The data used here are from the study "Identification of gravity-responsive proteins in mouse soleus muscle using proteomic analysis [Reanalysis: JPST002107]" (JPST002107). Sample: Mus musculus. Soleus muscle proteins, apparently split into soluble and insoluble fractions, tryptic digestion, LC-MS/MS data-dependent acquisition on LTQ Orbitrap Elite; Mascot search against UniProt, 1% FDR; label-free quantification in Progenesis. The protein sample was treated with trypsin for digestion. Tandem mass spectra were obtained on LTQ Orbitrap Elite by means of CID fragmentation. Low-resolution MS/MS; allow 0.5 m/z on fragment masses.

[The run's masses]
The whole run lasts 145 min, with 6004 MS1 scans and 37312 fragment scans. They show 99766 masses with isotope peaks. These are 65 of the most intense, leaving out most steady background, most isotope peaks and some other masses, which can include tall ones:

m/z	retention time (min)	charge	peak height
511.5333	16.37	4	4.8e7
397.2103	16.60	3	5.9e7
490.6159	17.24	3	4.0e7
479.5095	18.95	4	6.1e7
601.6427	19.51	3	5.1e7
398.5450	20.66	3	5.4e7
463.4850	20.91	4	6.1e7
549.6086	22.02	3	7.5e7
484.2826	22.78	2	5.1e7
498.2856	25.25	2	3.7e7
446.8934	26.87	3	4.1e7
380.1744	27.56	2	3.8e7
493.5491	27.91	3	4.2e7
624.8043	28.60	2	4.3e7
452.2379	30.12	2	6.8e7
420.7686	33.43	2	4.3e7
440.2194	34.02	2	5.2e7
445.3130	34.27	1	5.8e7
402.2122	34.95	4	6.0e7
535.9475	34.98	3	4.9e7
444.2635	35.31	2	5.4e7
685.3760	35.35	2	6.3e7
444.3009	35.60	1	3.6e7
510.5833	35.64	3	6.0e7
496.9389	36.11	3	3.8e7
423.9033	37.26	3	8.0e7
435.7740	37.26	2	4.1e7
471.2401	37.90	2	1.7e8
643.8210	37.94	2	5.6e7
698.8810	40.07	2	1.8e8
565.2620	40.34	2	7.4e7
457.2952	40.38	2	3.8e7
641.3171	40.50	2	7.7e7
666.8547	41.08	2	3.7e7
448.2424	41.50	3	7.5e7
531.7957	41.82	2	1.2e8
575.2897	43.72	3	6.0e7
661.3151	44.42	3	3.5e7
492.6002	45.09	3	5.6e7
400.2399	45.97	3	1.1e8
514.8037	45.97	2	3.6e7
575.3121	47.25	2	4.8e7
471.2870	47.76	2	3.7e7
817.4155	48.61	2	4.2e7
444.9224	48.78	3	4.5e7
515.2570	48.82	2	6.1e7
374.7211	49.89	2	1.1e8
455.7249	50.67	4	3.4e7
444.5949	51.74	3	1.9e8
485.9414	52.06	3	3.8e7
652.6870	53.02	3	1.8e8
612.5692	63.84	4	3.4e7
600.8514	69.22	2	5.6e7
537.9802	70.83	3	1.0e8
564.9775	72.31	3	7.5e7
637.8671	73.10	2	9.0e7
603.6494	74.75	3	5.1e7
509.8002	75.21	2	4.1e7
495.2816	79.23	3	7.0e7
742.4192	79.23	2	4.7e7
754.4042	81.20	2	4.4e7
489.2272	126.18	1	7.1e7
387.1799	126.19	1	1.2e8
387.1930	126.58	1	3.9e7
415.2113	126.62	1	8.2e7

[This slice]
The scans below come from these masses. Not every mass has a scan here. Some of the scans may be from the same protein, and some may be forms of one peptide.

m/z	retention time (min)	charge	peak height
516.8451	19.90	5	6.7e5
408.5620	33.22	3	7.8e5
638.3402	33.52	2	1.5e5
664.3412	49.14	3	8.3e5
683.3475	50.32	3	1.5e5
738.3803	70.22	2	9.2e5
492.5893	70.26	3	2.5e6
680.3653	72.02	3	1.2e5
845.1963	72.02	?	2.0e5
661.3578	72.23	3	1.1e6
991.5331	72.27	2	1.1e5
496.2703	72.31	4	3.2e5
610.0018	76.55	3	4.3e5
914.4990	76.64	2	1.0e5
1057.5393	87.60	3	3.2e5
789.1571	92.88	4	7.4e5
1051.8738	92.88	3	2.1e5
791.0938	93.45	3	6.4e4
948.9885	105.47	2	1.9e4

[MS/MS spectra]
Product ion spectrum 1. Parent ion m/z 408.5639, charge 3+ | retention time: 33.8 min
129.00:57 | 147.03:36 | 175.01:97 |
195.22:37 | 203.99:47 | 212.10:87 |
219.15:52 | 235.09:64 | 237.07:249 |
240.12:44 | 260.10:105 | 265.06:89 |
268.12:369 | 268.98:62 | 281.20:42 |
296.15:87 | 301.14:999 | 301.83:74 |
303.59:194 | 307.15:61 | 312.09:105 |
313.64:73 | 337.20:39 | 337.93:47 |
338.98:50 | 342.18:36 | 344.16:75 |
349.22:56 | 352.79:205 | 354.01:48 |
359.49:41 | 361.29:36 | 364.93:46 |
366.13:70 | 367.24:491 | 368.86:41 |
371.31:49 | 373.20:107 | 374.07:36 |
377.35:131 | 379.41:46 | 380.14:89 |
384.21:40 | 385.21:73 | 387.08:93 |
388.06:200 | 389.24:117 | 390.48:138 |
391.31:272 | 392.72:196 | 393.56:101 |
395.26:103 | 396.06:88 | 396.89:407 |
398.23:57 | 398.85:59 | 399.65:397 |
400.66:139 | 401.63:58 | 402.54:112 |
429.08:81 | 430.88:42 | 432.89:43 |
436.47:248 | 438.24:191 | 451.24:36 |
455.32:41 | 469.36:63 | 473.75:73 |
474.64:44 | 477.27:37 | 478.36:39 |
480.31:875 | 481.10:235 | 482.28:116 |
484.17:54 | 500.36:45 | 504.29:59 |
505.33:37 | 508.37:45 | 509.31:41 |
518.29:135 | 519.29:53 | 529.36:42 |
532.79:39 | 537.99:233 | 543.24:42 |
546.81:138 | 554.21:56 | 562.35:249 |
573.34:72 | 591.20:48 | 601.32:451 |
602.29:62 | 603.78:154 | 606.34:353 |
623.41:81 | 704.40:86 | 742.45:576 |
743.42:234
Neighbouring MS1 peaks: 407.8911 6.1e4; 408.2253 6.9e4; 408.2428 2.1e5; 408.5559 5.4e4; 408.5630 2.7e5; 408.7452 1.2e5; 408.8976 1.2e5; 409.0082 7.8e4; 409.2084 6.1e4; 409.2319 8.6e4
Peak annotations: y5 2+ 301.14, y5 601.32, b9-H2O 2+ 537.99, b3-NH3 438.24, b9 2+ 546.81, y2 260.10, b5 2+ 312.09, b5 623.41, y5 13C 602.29, y4 504.29, b3 455.32, b2 342.18
Match: [+57.0215]-QRLPAPDEKI
Confidence: weak

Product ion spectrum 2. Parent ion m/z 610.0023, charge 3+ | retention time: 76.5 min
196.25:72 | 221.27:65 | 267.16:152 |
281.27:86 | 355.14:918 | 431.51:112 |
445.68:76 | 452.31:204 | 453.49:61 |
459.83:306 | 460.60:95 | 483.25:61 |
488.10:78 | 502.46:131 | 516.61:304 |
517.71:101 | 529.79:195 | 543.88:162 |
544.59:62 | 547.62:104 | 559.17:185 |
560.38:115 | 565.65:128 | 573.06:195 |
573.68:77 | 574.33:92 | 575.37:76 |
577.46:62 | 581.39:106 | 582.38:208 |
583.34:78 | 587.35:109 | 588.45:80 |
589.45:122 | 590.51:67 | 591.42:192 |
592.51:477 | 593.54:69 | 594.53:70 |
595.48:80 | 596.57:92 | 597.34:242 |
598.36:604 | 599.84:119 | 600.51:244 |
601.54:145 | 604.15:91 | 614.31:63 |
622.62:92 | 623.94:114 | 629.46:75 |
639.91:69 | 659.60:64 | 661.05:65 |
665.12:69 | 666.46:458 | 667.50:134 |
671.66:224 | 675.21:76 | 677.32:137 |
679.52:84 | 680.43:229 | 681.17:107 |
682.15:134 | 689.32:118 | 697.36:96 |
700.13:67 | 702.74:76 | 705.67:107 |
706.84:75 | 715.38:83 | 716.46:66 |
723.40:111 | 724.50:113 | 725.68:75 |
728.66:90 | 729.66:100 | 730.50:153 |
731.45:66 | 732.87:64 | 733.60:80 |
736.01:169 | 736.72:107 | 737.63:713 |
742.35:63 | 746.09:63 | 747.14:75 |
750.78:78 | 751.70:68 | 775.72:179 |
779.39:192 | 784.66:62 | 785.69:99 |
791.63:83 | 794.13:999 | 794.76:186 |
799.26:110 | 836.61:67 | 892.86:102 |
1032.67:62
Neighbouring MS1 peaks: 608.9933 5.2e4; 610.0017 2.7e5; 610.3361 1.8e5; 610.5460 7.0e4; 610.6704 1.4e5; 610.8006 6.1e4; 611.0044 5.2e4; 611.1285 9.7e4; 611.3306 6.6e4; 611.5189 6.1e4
Peak annotations: y12 2+ 794.13, b3 355.14, y11 2+ 737.63, y5 666.46, b7-H2O 2+ 459.83, y9 2+ 600.51, y3 452.31, y6 779.39, y8 2+ 543.88, y5 13C 667.50, precursor-H2O 3+ 604.15, b5 629.46, b6 742.35, y3 13C 453.49
Match: QLLNC[+57.0215]LH[+57.0215]IITLYNR
Confidence: strong

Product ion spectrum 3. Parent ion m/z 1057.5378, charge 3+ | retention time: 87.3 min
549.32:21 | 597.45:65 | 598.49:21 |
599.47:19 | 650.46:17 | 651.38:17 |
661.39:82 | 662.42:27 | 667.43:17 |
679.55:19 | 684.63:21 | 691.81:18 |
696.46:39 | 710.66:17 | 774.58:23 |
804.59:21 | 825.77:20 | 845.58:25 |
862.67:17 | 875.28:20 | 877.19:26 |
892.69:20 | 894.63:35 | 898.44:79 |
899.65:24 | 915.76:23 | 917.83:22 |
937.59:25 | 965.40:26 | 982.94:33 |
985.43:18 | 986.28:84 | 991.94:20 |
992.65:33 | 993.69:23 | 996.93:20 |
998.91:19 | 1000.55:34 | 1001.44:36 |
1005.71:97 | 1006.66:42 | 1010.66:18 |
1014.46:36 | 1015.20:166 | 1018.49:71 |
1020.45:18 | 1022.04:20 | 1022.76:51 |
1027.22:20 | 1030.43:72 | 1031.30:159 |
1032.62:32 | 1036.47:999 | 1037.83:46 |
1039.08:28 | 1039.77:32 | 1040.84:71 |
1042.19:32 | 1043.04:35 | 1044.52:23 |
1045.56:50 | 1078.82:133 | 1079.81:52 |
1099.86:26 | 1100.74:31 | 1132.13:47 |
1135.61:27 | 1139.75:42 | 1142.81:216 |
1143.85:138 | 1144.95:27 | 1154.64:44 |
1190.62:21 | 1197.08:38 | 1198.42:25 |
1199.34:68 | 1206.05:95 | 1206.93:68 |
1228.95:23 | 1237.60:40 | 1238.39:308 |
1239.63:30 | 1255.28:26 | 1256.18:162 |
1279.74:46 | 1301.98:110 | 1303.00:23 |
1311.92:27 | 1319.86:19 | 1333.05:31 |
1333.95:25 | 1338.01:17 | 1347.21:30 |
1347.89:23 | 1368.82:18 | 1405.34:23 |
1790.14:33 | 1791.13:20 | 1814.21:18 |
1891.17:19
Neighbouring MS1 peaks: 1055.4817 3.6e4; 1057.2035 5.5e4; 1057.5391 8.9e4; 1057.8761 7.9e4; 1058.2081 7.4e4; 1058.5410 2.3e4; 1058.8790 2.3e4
Peak annotations: b9 1036.47, y22 2+ 1238.39, y10 1142.81, b18 2+ 1015.20, y10 13C 1143.85, y26 3+ 986.28, y5 661.39, b22 2+ 1199.34, y9 1045.56, y20 2+ 1132.13, y11 1279.74, b6 696.46, y24 2+ 1347.21, y5 13C 662.42, y23 2+ 1311.92, b10 1135.61, y7 845.58, y6 774.58, b5 549.32
Match: TNFDAFPDKVAIQLN[+0.9840]DTHPSLAIPELM[+15.9949]R
Confidence: moderate
Runners-up: TNFDAFPDKVAIQ[+0.9840]LNDTHPSLAIPELM[+15.9949]R, very weak

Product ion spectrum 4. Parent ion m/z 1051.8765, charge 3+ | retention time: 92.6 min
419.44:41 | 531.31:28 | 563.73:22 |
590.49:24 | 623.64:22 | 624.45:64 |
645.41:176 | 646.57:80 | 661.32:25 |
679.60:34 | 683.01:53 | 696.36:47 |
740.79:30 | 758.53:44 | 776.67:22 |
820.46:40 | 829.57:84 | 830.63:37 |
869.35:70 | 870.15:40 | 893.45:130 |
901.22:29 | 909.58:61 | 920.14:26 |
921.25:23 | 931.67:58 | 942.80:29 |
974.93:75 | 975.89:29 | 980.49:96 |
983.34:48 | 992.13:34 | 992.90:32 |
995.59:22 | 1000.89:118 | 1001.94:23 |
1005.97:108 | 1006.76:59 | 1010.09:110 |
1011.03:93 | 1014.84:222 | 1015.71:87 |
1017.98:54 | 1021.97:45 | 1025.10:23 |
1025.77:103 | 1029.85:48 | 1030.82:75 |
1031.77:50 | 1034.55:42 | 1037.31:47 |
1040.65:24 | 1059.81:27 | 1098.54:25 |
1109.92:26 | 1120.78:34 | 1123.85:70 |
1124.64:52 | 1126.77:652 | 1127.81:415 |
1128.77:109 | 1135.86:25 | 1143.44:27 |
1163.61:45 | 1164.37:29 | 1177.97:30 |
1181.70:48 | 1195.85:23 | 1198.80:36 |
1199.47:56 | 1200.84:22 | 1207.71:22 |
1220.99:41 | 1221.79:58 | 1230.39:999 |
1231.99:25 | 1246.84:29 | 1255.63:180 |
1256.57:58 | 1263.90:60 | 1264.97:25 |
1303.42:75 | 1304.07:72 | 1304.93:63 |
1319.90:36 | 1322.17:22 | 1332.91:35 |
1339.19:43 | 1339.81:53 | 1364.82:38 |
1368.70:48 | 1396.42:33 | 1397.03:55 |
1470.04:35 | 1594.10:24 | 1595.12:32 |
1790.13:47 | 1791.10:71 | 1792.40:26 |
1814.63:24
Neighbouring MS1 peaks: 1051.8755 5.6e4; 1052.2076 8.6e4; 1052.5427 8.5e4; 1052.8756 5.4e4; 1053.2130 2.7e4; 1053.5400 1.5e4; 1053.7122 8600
Peak annotations: y10 1126.77, y10 13C 1127.81, b18 2+ 1014.84, b23 2+ 1255.63, y5 645.41, y18 2+ 1010.09, b18-H2O 2+ or b18-NH3 2+ 1005.97, y26 3+ 980.49, y7 829.57, y5 13C 646.57, y23 2+ 1303.42, y20 2+ 1123.85, y11 1263.90, b6 696.36, y6 758.53, y3 419.44, y12 1364.82, y7 13C 830.63, b22 2+ 1198.80, y26 2+ 1470.04, y25 2+ 1396.42, y19 2+ 1059.81, y11 13C 1264.97
Match: TNFDAFPDKVAIQLNDTHPSLAIPELMR
Confidence: very strong

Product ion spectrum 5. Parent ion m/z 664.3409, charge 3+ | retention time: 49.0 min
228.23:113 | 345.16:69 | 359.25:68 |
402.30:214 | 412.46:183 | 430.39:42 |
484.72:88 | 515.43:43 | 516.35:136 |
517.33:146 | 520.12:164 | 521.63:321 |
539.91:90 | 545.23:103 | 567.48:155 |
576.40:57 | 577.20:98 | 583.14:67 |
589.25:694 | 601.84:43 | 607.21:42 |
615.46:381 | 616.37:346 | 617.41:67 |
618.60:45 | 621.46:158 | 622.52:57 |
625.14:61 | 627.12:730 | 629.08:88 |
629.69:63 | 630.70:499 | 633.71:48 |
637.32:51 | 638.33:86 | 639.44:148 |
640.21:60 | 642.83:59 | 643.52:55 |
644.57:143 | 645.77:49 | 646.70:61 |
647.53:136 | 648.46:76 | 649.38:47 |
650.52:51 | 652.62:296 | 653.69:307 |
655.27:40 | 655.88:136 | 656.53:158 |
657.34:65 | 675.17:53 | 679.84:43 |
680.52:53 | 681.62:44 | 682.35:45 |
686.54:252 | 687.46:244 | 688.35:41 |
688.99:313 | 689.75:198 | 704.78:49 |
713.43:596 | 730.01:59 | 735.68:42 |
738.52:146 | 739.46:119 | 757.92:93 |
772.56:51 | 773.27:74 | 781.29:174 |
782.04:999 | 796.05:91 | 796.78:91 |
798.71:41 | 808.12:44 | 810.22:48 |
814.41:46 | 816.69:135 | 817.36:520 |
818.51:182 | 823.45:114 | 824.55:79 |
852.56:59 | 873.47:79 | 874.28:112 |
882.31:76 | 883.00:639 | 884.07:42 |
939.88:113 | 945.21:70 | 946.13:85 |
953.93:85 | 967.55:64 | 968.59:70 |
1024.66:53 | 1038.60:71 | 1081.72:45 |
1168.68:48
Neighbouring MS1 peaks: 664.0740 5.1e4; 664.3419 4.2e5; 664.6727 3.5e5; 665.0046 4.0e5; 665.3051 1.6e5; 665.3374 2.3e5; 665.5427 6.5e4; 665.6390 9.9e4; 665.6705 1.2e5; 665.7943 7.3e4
Peak annotations: y18 3+ 627.12, y16 2+ 817.36, y6 615.46, y15 3+ 521.63, b13 2+ 688.99, b12 2+ 653.69, y7 686.54, y4 402.30, y11 2+ 520.12, y13 2+ 656.53, b5 or y12-H2O 2+ 567.48, b14 2+ 738.52, b12-H2O 2+ 644.57, y5 516.35, y13-H2O 2+ 647.53, y8 or b7-NH3 823.45, y18 2+ 939.88, b2 228.23, y16 3+ 545.23, y10 2+ 484.72, y11 1038.60, b3 359.25, y10 967.55, b6 680.52, b9 1024.66, b11 1168.68, b10 1081.72, b4 430.39
Match: INMAHLC[+57.0215]IAGSHAVNGVAR
Confidence: very strong

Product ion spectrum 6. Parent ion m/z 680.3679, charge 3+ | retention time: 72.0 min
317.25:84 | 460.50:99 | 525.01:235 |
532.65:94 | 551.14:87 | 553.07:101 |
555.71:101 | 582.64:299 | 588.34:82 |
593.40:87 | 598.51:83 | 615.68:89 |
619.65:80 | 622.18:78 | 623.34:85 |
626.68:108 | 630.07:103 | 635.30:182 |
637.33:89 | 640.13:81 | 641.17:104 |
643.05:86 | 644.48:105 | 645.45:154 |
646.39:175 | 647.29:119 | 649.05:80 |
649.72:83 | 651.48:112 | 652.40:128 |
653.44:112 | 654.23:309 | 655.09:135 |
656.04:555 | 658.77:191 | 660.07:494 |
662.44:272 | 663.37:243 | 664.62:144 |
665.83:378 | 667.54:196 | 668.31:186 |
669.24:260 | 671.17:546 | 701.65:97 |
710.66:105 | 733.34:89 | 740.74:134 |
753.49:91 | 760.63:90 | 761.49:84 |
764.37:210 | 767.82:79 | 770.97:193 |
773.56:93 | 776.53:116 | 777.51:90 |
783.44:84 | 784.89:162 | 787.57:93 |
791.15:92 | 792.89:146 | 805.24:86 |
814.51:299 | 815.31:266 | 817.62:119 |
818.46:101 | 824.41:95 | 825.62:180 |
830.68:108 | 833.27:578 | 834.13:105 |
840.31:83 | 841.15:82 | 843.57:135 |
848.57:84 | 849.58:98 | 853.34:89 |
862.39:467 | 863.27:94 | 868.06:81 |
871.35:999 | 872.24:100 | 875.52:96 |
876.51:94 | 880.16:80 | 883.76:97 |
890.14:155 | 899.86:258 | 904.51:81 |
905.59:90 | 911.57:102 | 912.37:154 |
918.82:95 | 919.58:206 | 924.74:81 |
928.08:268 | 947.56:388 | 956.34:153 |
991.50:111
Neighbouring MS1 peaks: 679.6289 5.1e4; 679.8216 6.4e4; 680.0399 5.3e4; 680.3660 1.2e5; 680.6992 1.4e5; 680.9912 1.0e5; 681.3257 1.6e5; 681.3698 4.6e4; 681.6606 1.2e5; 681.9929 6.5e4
Peak annotations: y15 2+ 871.35, b14 2+ 862.39, y14 2+ 814.51, b5 662.44, y9 2+ 525.01, y8 919.58, y13 2+ 770.97, b8 991.50, b15 2+ 911.57, y8 2+ 460.50, y3 317.25, y7 848.57, y5 588.34
Match: K[+57.0215]LLSYVDDEAFIRDVAK
Confidence: weak
Runners-up: [+57.0215]-KLLSYVDDEAFIRDVAK, very weak

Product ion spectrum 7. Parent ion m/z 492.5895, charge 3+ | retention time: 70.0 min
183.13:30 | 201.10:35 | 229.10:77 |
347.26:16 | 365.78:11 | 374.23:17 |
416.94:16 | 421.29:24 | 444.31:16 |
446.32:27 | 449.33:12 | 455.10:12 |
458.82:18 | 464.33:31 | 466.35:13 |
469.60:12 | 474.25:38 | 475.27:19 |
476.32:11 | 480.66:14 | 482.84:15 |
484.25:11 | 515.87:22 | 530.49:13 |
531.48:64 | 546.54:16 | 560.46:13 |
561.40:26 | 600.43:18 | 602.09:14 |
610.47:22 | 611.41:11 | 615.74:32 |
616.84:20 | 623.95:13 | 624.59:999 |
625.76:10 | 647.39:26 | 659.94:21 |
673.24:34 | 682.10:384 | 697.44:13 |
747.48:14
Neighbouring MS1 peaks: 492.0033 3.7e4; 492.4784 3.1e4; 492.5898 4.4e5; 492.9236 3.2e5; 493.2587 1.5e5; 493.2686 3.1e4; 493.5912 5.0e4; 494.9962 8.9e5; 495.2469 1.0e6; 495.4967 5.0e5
Peak annotations: y10 2+ 624.59, y11 2+ 682.10, b2 229.10, y9 2+ 531.48, a2 201.10, y4 446.32, y5 561.40, b8 2+ 515.87
Match: LDWDKAWDVTVK
Confidence: very strong

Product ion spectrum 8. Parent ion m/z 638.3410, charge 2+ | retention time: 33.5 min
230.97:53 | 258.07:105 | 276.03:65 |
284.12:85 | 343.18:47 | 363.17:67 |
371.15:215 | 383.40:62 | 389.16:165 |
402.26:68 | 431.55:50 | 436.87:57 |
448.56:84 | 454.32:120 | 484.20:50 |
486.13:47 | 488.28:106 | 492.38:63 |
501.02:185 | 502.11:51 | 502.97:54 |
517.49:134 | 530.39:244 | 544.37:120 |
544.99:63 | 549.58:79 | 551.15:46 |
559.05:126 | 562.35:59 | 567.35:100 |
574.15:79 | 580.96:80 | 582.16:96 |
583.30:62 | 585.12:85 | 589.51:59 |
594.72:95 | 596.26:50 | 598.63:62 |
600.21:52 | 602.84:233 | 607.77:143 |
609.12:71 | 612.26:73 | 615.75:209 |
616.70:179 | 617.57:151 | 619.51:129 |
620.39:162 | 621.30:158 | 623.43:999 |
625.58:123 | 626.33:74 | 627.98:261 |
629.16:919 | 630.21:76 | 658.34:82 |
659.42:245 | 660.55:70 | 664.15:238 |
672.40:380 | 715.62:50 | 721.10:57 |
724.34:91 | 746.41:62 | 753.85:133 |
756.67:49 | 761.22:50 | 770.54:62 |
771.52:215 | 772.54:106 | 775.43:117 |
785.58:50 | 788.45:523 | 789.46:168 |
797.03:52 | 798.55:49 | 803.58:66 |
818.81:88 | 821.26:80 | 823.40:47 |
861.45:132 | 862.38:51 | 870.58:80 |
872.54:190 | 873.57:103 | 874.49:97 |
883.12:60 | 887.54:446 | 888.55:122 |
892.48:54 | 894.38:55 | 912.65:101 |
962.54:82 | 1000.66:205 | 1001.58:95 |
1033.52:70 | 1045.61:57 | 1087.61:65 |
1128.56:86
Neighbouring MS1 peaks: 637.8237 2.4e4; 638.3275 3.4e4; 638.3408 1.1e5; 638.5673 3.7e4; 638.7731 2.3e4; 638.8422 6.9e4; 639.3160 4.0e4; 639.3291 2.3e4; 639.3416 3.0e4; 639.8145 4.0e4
Peak annotations: precursor-H2O 2+ 629.16, y7 788.45, y8 887.54, y6 659.42, y5 530.39, b3-H2O 371.15, y9 1000.66, y9 2+ 501.02, y7 13C 789.46, b3 389.16, y8 13C 888.55, y10 2+ 544.37, a7 775.43, b4 488.28, b2-H2O 258.07, y9 13C 1001.58, y6 13C 660.55, y3 402.26, y10 1087.61, y7-H2O 770.54, b6 746.41
Match: [+57.0215]-MSLVEEGAVKR
Confidence: weak
Runners-up: M[+57.0215]SLVEEGAVKR, very weak

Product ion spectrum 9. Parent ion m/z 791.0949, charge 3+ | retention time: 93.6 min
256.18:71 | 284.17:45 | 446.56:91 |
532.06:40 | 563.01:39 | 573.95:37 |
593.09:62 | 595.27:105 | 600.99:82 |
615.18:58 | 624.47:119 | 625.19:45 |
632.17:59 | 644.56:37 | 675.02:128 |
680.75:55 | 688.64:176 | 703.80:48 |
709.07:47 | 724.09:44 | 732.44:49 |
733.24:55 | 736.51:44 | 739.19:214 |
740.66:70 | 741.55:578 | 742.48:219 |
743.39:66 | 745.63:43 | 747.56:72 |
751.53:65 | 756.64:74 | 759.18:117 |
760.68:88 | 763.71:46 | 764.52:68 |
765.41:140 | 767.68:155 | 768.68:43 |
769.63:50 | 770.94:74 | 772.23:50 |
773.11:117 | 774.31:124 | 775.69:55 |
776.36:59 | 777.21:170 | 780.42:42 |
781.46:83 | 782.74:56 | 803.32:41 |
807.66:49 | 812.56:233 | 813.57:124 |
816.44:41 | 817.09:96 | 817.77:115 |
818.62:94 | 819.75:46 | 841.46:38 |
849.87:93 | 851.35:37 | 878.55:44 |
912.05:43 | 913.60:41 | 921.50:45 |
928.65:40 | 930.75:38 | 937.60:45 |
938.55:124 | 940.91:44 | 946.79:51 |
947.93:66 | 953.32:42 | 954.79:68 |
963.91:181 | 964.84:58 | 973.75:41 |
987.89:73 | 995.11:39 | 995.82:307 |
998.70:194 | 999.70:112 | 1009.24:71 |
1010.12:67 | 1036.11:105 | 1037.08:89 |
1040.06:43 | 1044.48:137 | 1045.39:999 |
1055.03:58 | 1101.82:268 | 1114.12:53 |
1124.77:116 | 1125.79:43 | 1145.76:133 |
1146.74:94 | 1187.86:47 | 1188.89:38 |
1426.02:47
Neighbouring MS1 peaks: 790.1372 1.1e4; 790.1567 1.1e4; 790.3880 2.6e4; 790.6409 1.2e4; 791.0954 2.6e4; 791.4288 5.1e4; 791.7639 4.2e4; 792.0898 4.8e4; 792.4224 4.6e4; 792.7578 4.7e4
Relative to scan 7, the neutral mass is about 895.52 Da heavier. Shared peaks include scan 7's y10 2+. Moved by the same mass, divided by the ion's charge: scan 7's b2 to 1124.77 (b9 here), b8 2+ to 963.91 (b15 2+ here).
Peak annotations: b15 2+ 963.91, y17 2+ or y9-NH3 1044.48, y10 2+ 624.47, b9 1124.77, a2 256.18, y15 2+ 937.60, b2 284.17, b7-H2O 878.55, b9 13C 1125.79, y13 2+ 816.44, b9 2+ 563.01, y16 2+ 995.11
Match: [+57.0215]-ILVDLERLDWDKAWDVTVK
Confidence: moderate

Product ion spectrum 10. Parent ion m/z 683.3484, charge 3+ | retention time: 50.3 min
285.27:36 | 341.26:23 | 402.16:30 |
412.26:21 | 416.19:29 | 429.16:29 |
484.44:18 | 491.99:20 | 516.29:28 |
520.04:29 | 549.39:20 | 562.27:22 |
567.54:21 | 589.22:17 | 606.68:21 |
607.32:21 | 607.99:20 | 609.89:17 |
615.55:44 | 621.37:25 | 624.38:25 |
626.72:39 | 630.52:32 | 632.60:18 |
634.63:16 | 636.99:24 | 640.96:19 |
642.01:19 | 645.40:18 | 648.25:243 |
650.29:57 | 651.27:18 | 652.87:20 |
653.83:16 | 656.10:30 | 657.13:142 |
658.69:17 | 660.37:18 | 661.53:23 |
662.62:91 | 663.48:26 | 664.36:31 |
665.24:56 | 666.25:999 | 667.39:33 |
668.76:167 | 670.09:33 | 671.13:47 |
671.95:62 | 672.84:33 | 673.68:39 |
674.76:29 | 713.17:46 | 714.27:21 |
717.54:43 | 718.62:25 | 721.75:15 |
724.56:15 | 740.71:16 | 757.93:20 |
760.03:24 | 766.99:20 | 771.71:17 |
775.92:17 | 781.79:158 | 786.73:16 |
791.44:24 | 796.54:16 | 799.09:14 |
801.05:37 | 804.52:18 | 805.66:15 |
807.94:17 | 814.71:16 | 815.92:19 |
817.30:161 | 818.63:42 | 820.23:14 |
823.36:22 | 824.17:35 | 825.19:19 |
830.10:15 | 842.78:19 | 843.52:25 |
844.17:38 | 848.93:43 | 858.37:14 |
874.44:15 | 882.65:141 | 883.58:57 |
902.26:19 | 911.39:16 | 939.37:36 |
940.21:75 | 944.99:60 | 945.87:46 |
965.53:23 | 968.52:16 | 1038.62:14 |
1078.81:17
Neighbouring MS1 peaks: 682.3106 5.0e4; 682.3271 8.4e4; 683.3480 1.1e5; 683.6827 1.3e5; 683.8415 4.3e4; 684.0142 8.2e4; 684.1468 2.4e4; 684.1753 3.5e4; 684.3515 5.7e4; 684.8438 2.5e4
Relative to scan 5, this peptide measures about 57.02 Da heavier. Recurring here: scan 5's y4, y5 and y16 2+. Shifted by that mass: scan 5's b2 to 285.27, b3 to 416.19.
Peak annotations: y16 2+ 817.30, y15 2+ 781.79, y17 2+ 882.65, b2 285.27, y4 402.16, b3 416.19, y5 516.29, b5 624.38, y8 823.36
Match: [+57.0215]-INMAHLC[+57.0215]IAGSHAVNGVAR
Confidence: strong

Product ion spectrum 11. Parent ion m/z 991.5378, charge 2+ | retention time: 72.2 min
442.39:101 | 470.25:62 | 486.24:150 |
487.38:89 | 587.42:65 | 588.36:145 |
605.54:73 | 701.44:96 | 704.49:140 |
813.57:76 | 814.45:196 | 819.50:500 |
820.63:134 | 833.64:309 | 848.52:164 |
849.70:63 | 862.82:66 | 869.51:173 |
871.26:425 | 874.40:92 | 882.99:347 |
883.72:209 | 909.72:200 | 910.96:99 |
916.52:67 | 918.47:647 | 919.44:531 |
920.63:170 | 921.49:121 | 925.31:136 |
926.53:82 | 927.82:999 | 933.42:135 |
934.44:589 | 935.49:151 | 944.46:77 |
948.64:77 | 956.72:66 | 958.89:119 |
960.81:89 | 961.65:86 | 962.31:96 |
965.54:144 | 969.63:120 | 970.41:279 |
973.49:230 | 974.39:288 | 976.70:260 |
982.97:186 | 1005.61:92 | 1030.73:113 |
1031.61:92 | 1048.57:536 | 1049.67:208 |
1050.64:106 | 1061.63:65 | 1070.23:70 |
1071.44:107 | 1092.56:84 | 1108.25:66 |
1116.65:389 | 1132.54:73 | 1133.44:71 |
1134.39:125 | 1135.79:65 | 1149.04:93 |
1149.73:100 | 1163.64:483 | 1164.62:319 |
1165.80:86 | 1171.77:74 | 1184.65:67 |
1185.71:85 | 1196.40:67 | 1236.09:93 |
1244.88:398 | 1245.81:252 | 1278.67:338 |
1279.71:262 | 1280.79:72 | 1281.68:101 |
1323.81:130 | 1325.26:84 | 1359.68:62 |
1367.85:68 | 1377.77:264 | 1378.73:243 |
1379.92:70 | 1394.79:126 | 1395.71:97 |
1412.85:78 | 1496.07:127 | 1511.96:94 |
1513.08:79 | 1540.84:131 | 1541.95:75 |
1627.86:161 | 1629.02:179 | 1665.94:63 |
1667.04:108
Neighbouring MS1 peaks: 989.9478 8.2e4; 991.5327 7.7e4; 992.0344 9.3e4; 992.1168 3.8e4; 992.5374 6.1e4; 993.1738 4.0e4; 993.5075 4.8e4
Peak annotations: y16 2+ 927.82, b16 2+ or y16-H2O 2+ 918.47, b8 934.44, y9 1048.57, b7 819.50, y10 1163.64, y15 2+ 871.26, b10-H2O 1116.65, b15 2+ 882.99, y11 1278.67, y10 13C 1164.62, b14 2+ 833.64, y12 1377.77, y11 13C 1279.71, y12 13C 1378.73, y9 13C 1049.67, y14 2+ 814.45, y14 13C 1629.02, y7 848.52, y14 1627.86, b8 13C 935.49, y5 or b5-NH3 588.36, b6 704.49, b7 13C 820.63, y13 1540.84, b12 1394.79, b11 1281.68, b4 442.39, b12 13C 1395.71, y6 701.44, y13 13C 1541.95, b5 605.54, b8-H2O 916.52, b5-H2O 587.42, b14 1665.94, y7 13C 849.70, y12-H2O 1359.68
Match: KLLSYVDDEAFIRDVAK
Confidence: very strong

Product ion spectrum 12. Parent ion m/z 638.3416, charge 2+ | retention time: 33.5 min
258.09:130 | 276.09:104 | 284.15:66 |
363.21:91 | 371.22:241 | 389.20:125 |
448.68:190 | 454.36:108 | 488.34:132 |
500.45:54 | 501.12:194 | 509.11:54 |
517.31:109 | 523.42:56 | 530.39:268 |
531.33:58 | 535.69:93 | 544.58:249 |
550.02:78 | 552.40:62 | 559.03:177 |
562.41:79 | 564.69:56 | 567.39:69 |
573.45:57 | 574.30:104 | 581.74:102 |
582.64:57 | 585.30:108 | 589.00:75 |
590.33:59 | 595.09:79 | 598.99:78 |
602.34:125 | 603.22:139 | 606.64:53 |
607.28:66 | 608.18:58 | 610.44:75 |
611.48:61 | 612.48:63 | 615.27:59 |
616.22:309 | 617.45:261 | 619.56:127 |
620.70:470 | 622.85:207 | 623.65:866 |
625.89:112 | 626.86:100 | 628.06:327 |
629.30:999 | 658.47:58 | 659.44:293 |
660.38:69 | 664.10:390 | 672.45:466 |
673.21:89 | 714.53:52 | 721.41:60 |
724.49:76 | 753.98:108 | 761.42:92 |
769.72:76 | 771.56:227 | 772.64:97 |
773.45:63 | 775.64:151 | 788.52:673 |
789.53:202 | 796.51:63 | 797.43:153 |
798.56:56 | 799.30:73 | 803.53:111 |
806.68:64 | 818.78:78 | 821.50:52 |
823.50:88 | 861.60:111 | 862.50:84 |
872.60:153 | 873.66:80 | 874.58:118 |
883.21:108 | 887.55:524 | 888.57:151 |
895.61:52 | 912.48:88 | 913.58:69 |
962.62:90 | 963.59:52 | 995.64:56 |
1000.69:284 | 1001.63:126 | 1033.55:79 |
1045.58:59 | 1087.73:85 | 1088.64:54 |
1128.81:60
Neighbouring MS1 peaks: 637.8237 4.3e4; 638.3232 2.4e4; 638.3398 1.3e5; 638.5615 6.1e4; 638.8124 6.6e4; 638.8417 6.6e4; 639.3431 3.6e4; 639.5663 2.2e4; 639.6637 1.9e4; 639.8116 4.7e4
Peak annotations: precursor-H2O 2+ 629.30, y7 788.52, y8 887.55, y6 659.44, y9 1000.69, y5 530.39, y10 2+ 544.58, b3-H2O 371.22, y7 13C 789.53, y9 2+ 501.12, y8 13C 888.57, b4 488.34, b2-H2O 258.09, y9 13C 1001.63, b3 389.20, b8 874.58, b7 803.53, b2 276.09, y10 1087.73, y6 13C 660.38, y5 13C 531.33, y10 13C 1088.64
Match: [+57.0215]-MSLVEEGAVKR
Confidence: weak
Runners-up: M[+57.0215]SLVEEGAVKR, weak

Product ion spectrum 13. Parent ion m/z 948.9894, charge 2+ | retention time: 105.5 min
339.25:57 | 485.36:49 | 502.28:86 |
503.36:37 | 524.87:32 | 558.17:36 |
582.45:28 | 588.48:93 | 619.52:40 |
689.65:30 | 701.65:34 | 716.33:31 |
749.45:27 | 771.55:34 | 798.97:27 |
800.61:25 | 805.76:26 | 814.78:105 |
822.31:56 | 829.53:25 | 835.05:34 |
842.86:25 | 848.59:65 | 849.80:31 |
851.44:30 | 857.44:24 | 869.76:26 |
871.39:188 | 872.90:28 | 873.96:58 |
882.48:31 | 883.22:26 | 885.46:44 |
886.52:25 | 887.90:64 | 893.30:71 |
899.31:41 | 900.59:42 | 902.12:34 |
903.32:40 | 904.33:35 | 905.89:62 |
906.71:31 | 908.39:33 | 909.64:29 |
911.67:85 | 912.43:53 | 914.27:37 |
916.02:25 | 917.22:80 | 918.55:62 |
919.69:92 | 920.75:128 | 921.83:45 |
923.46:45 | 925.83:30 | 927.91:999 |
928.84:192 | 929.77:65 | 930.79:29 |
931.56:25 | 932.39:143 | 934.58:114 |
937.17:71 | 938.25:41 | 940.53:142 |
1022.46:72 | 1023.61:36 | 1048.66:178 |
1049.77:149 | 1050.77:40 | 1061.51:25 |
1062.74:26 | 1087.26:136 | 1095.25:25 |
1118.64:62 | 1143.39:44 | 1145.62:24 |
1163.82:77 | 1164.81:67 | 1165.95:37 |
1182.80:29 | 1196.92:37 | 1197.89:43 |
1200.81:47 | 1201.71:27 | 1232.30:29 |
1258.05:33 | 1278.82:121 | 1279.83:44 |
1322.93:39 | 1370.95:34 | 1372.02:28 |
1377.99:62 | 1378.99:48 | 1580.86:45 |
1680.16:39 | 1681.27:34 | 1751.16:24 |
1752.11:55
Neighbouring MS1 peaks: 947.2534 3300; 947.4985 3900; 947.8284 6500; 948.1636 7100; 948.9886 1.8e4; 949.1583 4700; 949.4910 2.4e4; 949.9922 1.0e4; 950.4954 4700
Compared with scan 11, the neutral mass is about 85.10 Da lighter. Recurring here: scan 11's y6, y7, y9, y10, y11, y14 2+ and y15 2+. Moved by the same mass: scan 11's b6 to 619.52 (b5 here), b14 to 1580.86 (b13 here).
Peak annotations: y15 2+ 871.39, y9 1048.66, y9 13C 1049.77, y11 1278.82, y14 2+ 814.78, y5 588.48, y8 919.69, b4-H2O 502.28, y10 1163.82, y10 13C 1164.81, y7 848.59, b3-H2O 339.25, b13 1580.86, y11 13C 1279.83, b5 619.52, b14 1680.16, b4-H2O 13C 503.36, y6 701.65, b14 13C 1681.27, b15 1751.16
Match: [+43.0058]-LLSYVDDEAFIRDVAK
Confidence: strong

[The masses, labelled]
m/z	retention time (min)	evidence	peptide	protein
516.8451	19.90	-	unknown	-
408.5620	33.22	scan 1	[+57.0215]-QRLPAPDEKI (uncertain)	Pygm, if the peptide is right
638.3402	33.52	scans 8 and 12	[+57.0215]-MSLVEEGAVKR (site uncertain)	Pygm
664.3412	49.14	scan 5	INMAHLC[+57.0215]IAGSHAVNGVAR	Pygm
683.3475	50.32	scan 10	[+57.0215]-INMAHLC[+57.0215]IAGSHAVNGVAR	Pygm
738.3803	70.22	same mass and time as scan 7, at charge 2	LDWDKAWDVTVK	Pygm
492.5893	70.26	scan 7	LDWDKAWDVTVK	Pygm
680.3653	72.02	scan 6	K[+57.0215]LLSYVDDEAFIRDVAK (only a guess)	Pygm, if the peptide is right
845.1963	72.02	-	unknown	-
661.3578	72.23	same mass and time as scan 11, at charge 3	KLLSYVDDEAFIRDVAK	Pygm
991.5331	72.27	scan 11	KLLSYVDDEAFIRDVAK	Pygm
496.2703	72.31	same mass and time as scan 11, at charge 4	KLLSYVDDEAFIRDVAK	Pygm
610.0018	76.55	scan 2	QLLNC[+57.0215]LH[+57.0215]IITLYNR	Pygm (or a close relative)
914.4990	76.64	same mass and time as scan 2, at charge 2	QLLNC[+57.0215]LH[+57.0215]IITLYNR	Pygm (or a close relative)
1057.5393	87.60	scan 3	TNFDAFPDKVAIQLN[+0.9840]DTHPSLAIPELM[+15.9949]R (site uncertain)	Pygm
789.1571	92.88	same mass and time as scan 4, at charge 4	TNFDAFPDKVAIQLNDTHPSLAIPELMR	Pygm
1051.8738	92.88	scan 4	TNFDAFPDKVAIQLNDTHPSLAIPELMR	Pygm
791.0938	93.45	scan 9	[+57.0215]-ILVDLERLDWDKAWDVTVK (uncertain)	Pygm, if the peptide is right
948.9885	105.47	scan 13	[+43.0058]-LLSYVDDEAFIRDVAK	Pygm

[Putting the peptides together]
- Scans 2, 3, 4, 5, 7, 8, 10, 11, 12 and 13: 7 peptides of Glycogen phosphorylase, muscle form (Pygm, Q9WUB3). These scans cover residues 325-352, 360-371, 429-458, 521-537 and 577-590 of its 842 residues. 1 of the peptides could also come from a close relative. Scans 1, 6 and 9 may belong here too.